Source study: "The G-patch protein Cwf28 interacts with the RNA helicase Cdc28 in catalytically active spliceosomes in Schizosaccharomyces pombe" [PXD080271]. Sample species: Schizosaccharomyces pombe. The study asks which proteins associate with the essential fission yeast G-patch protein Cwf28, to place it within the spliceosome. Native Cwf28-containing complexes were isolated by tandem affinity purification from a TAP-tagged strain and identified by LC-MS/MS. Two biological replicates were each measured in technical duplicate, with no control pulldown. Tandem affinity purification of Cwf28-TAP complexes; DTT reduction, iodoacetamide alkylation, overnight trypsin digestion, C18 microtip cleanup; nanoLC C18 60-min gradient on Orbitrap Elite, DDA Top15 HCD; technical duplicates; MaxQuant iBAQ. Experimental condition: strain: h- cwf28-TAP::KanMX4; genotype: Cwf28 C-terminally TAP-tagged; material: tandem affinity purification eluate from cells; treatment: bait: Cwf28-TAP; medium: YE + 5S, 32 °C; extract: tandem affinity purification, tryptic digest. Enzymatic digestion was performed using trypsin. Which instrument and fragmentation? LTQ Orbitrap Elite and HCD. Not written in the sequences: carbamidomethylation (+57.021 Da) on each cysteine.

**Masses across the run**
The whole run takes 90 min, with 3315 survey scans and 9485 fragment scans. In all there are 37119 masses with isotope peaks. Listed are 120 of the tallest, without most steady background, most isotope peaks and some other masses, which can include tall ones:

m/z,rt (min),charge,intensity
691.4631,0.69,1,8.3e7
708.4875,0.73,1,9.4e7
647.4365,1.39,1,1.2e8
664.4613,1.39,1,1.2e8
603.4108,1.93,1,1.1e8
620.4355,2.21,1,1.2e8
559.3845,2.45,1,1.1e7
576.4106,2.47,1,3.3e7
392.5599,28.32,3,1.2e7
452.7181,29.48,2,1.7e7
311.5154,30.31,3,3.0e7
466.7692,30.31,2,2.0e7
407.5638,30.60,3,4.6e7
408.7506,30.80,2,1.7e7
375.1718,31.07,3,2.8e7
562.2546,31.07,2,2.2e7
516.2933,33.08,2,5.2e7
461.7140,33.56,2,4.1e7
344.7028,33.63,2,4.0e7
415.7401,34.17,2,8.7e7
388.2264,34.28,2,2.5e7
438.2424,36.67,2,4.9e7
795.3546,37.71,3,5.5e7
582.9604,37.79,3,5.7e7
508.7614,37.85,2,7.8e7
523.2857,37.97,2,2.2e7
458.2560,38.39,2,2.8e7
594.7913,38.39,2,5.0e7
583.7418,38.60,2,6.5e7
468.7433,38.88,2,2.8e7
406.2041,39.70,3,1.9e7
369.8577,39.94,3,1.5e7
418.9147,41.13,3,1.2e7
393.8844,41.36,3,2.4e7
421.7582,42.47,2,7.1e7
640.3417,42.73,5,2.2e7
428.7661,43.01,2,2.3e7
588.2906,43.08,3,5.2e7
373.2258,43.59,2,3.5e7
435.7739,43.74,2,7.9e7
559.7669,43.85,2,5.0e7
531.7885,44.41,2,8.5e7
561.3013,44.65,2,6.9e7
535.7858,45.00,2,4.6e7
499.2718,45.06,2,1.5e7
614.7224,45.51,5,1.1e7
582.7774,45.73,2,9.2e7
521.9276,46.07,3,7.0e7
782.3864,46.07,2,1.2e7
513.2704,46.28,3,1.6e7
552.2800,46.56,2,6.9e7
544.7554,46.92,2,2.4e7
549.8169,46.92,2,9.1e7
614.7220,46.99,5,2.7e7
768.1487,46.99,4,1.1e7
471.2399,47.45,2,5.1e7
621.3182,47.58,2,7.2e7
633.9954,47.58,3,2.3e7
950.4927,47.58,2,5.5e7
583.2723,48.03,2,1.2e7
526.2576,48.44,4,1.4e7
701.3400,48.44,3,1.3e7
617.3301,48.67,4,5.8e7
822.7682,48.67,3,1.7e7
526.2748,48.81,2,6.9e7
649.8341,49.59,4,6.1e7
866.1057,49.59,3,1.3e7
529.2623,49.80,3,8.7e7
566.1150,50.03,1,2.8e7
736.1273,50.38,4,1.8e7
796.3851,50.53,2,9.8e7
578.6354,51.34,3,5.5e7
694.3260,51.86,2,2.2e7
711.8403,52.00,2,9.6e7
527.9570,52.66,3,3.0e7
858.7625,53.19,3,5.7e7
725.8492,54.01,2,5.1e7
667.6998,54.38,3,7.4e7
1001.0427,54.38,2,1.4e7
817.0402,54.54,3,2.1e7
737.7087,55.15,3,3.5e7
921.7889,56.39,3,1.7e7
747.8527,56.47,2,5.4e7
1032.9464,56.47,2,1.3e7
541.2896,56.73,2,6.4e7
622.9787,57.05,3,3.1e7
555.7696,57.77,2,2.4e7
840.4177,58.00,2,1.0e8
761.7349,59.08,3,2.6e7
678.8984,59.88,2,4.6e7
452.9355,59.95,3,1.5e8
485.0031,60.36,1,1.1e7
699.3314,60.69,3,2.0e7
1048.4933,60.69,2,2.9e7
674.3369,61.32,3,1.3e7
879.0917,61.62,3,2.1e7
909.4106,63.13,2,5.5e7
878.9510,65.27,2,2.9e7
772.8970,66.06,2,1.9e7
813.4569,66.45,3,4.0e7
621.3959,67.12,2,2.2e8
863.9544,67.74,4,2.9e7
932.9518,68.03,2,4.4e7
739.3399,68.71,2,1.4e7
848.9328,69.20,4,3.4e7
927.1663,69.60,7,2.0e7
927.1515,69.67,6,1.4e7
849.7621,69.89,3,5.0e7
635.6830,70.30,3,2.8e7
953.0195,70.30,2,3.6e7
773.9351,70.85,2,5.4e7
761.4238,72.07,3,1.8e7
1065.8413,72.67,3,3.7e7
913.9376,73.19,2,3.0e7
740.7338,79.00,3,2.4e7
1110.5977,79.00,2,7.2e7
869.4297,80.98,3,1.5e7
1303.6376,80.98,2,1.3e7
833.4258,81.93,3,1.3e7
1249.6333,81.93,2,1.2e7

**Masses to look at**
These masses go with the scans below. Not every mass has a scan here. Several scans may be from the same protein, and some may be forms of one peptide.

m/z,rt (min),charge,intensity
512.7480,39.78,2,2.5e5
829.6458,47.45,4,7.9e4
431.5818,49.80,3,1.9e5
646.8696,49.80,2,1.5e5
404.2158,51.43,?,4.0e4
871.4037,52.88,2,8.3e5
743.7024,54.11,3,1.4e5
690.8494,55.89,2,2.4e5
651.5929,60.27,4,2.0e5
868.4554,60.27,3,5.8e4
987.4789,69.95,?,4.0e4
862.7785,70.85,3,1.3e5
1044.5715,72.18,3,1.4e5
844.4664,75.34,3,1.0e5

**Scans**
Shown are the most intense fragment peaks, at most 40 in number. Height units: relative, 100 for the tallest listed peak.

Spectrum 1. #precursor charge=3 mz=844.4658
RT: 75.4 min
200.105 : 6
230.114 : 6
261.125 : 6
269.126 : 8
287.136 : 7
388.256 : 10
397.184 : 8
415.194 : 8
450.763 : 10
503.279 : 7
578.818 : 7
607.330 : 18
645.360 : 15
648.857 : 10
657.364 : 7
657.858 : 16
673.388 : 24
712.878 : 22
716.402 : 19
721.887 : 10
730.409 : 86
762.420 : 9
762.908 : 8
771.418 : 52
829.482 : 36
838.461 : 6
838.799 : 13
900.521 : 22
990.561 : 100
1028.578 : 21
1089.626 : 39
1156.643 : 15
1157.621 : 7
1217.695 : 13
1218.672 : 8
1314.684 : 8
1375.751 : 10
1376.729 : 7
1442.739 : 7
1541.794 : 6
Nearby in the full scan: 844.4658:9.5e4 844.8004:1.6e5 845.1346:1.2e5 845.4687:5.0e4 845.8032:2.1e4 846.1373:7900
Annotated peaks:
388.256 y4
503.279 y5 +D
673.388 y7 +GI
730.409 y8 +G
990.561 y10 +FI
1089.626 y11 +V
1217.695 y12 +Q
1375.751 y14 +GT
261.125 b2 +YP
645.360 b6
716.402 b7 +A
829.482 b8 +I
900.521 b9 +A
1028.578 b10 +Q
1156.643 b11 +Q
1314.684 b13 +GT
1442.739 b14 +Q
838.461 parent-H2O^3
838.799 parent-NH3^3
200.105 internal AQ
230.114 internal TQ
269.126 internal QGT-H2O
287.136 internal QGT
415.194 internal QQGT
ID: YPLTAVAIAQQGTQVFIGGIDGAIK
Estimated confidence: 75%
Lower-ranked matches: PYLTAVAIAQQGTQVFIGGIDGAIK (confidence 20%)
The peaks leave doubt about the order of one residue pair.

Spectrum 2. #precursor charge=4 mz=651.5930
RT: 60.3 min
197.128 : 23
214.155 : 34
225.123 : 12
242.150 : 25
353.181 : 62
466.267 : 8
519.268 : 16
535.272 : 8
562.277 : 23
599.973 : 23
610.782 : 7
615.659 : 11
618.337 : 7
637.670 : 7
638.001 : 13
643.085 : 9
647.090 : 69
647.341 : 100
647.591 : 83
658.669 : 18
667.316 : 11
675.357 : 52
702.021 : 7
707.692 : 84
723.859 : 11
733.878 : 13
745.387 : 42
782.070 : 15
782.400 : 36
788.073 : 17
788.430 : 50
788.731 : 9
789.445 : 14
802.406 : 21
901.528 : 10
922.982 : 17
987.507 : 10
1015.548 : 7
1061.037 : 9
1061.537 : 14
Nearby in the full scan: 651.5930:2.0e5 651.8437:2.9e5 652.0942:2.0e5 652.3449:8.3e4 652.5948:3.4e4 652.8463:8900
Annotated peaks:
519.268 y4
618.337 y5 +V
675.357 y6 +G
901.528 y8 +LL
733.878 y13^2
802.406 y14^2 +H
535.272 y14^3
922.982 y17^2 +GAI
615.659 y17^3
987.507 y18^2 +E
658.669 y18^3
1061.037 y19^2 +F
707.692 y19^3
745.387 y20^3 +I
788.073 y21^3 +Q
242.150 b2 +QL
225.123 b2-NH3
353.181 b3-NH3
466.267 b4-NH3
214.155 a2
647.090 parent-H2O^4
647.341 parent-NH3^4
647.591 parent-NH3^4 M+1
1061.537 y19^2 M+1
ID: QLQIFEGAIHGQEHNLLGVAWSR
Estimated confidence: 99%

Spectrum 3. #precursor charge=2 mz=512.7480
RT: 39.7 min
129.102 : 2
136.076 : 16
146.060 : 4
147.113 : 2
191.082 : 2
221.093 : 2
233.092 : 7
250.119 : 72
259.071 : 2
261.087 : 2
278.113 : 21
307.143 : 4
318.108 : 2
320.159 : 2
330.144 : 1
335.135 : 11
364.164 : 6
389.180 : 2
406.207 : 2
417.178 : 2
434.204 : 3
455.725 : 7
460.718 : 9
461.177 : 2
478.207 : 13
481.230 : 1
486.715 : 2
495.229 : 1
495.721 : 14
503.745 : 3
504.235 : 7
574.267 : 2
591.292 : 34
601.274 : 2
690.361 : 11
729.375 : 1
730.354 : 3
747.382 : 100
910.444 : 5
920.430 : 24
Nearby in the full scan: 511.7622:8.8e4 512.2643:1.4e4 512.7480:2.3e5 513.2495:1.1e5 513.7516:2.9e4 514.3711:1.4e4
Annotated peaks:
147.113 y1 +K
307.143 y2 +C
364.164 y3 +G
478.207 y4 +N
591.292 y5 +L
690.361 y6 +V
747.382 y7 +G
910.444 y8 +Y
455.725 y8^2
278.113 b2 +NY
335.135 b3 +G
434.204 b4 +V
129.102 y1-H2O
461.177 y4-NH3
574.267 y5-NH3
730.354 y7-NH3
261.087 b2-NH3
318.108 b3-NH3
417.178 b4-NH3
250.119 a2
406.207 a4
503.745 parent-H2O^2
504.235 parent-NH3^2
221.093 internal YG
320.159 internal YGV
136.076 immonium Y
ID: NYGVLNGCK
Estimated confidence: 99%

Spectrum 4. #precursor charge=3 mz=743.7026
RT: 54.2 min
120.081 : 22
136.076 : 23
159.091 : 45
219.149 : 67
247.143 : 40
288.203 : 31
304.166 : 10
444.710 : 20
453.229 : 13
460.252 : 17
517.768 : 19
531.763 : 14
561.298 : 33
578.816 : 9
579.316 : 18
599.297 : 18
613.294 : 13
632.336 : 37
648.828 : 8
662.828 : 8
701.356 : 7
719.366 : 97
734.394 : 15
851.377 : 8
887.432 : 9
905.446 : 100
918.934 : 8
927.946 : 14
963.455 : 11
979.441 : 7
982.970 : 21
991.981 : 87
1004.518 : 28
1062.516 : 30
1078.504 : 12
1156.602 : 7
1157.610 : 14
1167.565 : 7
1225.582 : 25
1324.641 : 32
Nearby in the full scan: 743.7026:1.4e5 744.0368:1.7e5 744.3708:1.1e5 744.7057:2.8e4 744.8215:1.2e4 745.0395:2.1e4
Annotated peaks:
288.203 y2 +LR
460.252 y4 +GD
561.298 y5 +T
632.336 y6 +A
719.366 y7 +S
905.446 y8 +W
453.229 y8^2
1004.518 y9 +V
1167.565 y10 +Y
927.946 y17^2
991.981 y19^2 +GA
247.143 b2 +FV
304.166 b3 +G
963.455 b10
1062.516 b11 +V
531.763 b11^2
1225.582 b12 +Y
613.294 b12^2
1324.641 b13 +V
662.828 b13^2
701.356 y7-H2O
887.432 y8-H2O
444.710 y8-NH3^2
982.970 y19-H2O^2
219.149 a2
120.081 immonium F
136.076 immonium Y
159.091 immonium W
ID: FVGAGSSDKNVYVWSATGDLR
Estimated confidence: 99%

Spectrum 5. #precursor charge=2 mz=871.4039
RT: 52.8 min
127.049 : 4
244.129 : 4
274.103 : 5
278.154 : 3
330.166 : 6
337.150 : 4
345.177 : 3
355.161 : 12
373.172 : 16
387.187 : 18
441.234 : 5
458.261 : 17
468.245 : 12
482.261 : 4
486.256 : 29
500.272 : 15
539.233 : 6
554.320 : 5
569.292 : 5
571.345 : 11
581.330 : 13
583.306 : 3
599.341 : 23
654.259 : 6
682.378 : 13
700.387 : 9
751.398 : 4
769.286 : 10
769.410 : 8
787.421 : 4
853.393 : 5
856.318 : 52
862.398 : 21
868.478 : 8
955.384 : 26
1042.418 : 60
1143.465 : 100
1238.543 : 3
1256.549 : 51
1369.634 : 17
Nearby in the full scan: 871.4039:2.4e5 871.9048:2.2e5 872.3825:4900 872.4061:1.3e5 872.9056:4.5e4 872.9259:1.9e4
Annotated peaks:
278.154 y2 +MK
539.233 y4 +CT
654.259 y5 +D
769.286 y6 +D
856.318 y7 +S
955.384 y8 +V
1042.418 y9 +S
1143.465 y10 +T
1256.549 y11 +L
1369.634 y12 +L
244.129 b3 +VGS
373.172 b4 +E
486.256 b5 +L
599.341 b6 +L
700.387 b7 +T
787.421 b8 +S
1238.543 y11-H2O
355.161 b4-H2O
468.245 b5-H2O
581.330 b6-H2O
682.378 b7-H2O
769.410 b8-H2O
868.478 b9-H2O
345.177 a4
458.261 a5
571.345 a6
862.398 parent-H2O^2
274.103 internal GSE
330.166 internal SEL
387.187 internal GSEL
ID: VGSELLTSVSDDCTMK
Estimated confidence: 99%

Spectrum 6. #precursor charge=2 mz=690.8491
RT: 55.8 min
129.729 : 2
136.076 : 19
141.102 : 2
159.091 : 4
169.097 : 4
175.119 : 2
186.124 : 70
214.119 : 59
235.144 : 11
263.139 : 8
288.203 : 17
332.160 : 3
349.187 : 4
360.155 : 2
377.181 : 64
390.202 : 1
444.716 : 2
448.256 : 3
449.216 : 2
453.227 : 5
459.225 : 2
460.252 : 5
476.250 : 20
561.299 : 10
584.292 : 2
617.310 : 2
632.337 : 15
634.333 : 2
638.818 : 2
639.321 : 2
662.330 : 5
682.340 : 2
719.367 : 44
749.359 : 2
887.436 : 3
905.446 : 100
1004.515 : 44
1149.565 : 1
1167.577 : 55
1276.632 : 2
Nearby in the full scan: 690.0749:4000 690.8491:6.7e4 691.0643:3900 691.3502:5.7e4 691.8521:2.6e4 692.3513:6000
Relative to scan 4, the neutral mass is about 848.40 Da lighter. Recurring here: that scan's y4, y5, y6, y7, y8, y8^2, y9 and y10. Moved by the same mass: scan 4's b11 to 214.119 (b2 here), b12 to 377.181 (b3 here), b13 to 476.250 (b4 here).
Annotated peaks:
175.119 y1 +R
288.203 y2 +L
460.252 y4 +GD
561.299 y5 +T
632.337 y6 +A
719.367 y7 +S
905.446 y8 +W
453.227 y8^2
1004.515 y9 +V
1167.577 y10 +Y
584.292 y10^2
214.119 b2 +NV
377.181 b3 +Y
476.250 b4 +V
662.330 b5 +W
749.359 b6 +S
887.436 y8-H2O
444.716 y8-NH3^2
1149.565 y10-H2O
360.155 b3-NH3
459.225 b4-NH3
186.124 a2
349.187 a3
448.256 a4
634.333 a5
682.340 parent-NH3^2
235.144 internal VY-CO
263.139 internal VY
449.216 internal YVW
136.076 immonium Y
159.091 immonium W
ID: NVYVWSATGDLR
Estimated confidence: 99%

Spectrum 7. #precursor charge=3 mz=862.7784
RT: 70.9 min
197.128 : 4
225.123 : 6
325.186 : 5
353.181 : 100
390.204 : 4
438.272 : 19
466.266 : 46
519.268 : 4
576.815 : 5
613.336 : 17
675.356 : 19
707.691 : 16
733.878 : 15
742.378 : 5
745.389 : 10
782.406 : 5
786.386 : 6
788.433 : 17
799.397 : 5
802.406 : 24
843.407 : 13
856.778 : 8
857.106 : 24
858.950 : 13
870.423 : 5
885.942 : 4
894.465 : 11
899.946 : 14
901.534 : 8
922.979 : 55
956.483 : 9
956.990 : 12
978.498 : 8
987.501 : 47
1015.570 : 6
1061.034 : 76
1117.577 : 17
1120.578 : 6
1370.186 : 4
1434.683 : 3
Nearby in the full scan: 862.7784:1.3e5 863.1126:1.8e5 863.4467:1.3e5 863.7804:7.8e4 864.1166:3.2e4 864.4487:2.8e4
Against scan 2, this peptide measures about 17.03 Da lighter. Shared peaks include that scan's y6, y8, y13^2, y14^2, y17^2, y18^2, y19^2 and y20^3. Moved by the same mass: that scan's b2 to 225.123.
Annotated peaks:
519.268 y4
675.356 y6 +GV
788.433 y7 +L
901.534 y8 +L
1015.570 y9 +N
576.815 y10^2 +H
733.878 y13^2 +GQE
802.406 y14^2 +H
858.950 y15^2 +I
894.465 y16^2 +A
922.979 y17^2 +G
987.501 y18^2 +E
1061.034 y19^2 +F
1117.577 y20^2 +I
745.389 y20^3
225.123 b2 +(pyro)-QL
353.181 b3 +Q
466.266 b4 +I
613.336 b5 +F
742.378 b6 +E
799.397 b7 +G
1120.578 b10 +AIH
786.386 b14^2
843.407 b15^2 +N
899.946 b16^2 +L
956.483 b17^2 +L
978.498 y18-H2O^2
197.128 a2
325.186 a3
438.272 a4
856.778 parent-H2O^3
857.106 parent-NH3^3
390.204 internal IFE
956.990 b17^2 M+1
ID: (pyro)-QLQIFEGAIHGQEHNLLGVAWSR
Estimated confidence: 99%

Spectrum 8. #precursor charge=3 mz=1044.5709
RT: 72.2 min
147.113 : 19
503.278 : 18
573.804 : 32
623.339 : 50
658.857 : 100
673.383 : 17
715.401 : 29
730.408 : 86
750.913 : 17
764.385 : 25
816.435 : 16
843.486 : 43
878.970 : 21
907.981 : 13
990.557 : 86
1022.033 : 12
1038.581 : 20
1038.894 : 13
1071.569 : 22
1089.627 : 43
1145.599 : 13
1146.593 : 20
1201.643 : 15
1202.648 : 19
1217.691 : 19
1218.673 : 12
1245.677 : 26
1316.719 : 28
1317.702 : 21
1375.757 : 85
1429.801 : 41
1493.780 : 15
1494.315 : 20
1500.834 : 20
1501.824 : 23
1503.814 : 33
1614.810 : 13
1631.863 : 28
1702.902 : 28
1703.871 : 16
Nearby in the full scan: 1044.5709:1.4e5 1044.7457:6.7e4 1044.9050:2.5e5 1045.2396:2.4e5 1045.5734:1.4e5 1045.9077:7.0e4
Annotated peaks:
147.113 y1 +K
503.278 y5
673.383 y7 +GI
730.408 y8 +G
843.486 y9 +I
990.557 y10 +F
1089.627 y11 +V
1217.691 y12 +Q
1375.757 y14 +GT
1503.814 y15 +Q
1631.863 y16 +Q
816.435 y16^2
1702.902 y17 +A
764.385 b6
1146.593 b10
573.804 b10^2
1245.677 b11 +V
623.339 b11^2
1316.719 b12 +A
658.857 b12^2
1429.801 b13 +I
715.401 b13^2
1500.834 b14 +A
750.913 b14^2
878.970 b16^2 +QQ
1022.033 b19^2 +GTQ
1071.569 b20^2 +V
1201.643 b22^2 +FI
1038.581 parent-H2O^3
1038.894 parent-NH3^3
ID: TIEEKYPLTAVAIAQQGTQVFIGGIDGAIK
Estimated confidence: 99%

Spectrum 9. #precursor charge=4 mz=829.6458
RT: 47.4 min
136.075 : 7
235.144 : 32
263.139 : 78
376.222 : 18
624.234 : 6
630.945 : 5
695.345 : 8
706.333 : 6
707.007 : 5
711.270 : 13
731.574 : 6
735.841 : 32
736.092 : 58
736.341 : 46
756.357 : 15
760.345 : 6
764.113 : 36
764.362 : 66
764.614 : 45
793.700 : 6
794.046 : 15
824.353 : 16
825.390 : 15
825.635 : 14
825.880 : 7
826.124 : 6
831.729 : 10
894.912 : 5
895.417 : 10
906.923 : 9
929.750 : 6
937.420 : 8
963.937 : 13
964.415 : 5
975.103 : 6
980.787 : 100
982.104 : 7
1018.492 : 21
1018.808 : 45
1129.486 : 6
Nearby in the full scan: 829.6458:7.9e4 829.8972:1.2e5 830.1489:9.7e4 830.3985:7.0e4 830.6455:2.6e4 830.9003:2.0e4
Annotated peaks:
624.234 y5
711.270 y6 +S
824.353 y7 +L
764.362 y13^2
963.937 y16^2 +DFH
980.787 y26^3
735.841 y26^4
1018.492 y27^3 +L
764.113 y27^4
263.139 b2 +YV
376.222 b3 +L
695.345 b13^2
894.912 b16^2 +DFH
793.700 b21^3
235.144 a2
825.390 parent-NH3^4
136.075 immonium Y
736.092 y26^4 M+1
736.341 y26^4 M+2
825.635 parent-NH3^4 M+1
825.880 parent-NH3^4 M+2
826.124 parent-NH3^4 M+3
895.417 b16^2 M+1
ID: YVLPGHEGSVNHVDFHPHQDIILSCSSDR
Estimated confidence: 90%

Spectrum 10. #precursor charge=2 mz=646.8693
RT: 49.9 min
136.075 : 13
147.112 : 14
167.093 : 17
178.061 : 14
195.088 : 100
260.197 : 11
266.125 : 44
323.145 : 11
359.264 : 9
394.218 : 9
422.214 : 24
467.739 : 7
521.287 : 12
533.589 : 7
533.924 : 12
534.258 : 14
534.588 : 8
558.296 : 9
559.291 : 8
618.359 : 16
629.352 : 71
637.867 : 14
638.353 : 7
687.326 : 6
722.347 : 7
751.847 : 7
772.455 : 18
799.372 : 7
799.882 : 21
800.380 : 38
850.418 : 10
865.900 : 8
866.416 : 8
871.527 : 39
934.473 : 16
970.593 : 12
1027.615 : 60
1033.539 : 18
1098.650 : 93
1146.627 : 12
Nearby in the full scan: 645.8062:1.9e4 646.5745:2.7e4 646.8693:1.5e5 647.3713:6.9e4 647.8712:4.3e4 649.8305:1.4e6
Annotated peaks:
147.112 y1 +K
260.197 y2 +L
359.264 y3 +V
772.455 y7
871.527 y8 +V
970.593 y9 +V
1027.615 y10 +G
1098.650 y11 +A
618.359 y12^2 +H
195.088 b2 +GH
266.125 b3 +A
323.145 b4 +G
422.214 b5 +V
521.287 b6 +V
934.473 b10
467.739 b10^2
1033.539 b11 +V
1146.627 b12 +L
167.093 a2
394.218 a5
637.867 parent-H2O^2
638.353 parent-NH3^2
ID: GHAGVVNALDVLK
Estimated confidence: 99%

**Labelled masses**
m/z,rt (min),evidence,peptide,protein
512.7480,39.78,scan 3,NYGVLNGCK,cwf17
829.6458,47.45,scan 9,YVLPGHEGSVNHVDFHPHQDIILSCSSDR,cwf17
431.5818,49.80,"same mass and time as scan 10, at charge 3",GHAGVVNALDVLK,cwf17
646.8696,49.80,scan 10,GHAGVVNALDVLK,cwf17
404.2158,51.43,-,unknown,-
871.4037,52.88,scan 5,VGSELLTSVSDDCTMK,cwf17
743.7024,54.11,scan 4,FVGAGSSDKNVYVWSATGDLR,cwf17
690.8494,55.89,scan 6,NVYVWSATGDLR,cwf17
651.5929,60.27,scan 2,QLQIFEGAIHGQEHNLLGVAWSR,cwf17
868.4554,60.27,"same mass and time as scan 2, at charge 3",QLQIFEGAIHGQEHNLLGVAWSR,cwf17
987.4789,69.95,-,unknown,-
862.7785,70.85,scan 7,(pyro)-QLQIFEGAIHGQEHNLLGVAWSR,cwf17
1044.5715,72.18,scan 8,TIEEKYPLTAVAIAQQGTQVFIGGIDGAIK,cwf17
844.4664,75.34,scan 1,YPLTAVAIAQQGTQVFIGGIDGAIK (uncertain),"cwf17, if the peptide is right"

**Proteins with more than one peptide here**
- Scans 2, 3, 4, 5, 6, 7, 8, 9 and 10: 8 peptides of Pre-mRNA-splicing factor cwf17 (cwf17, O94620). These scans cover residues 85-93, 133-161, 173-202, 257-279 and 283-332 of its 340 residues. Scan 1 may belong here too.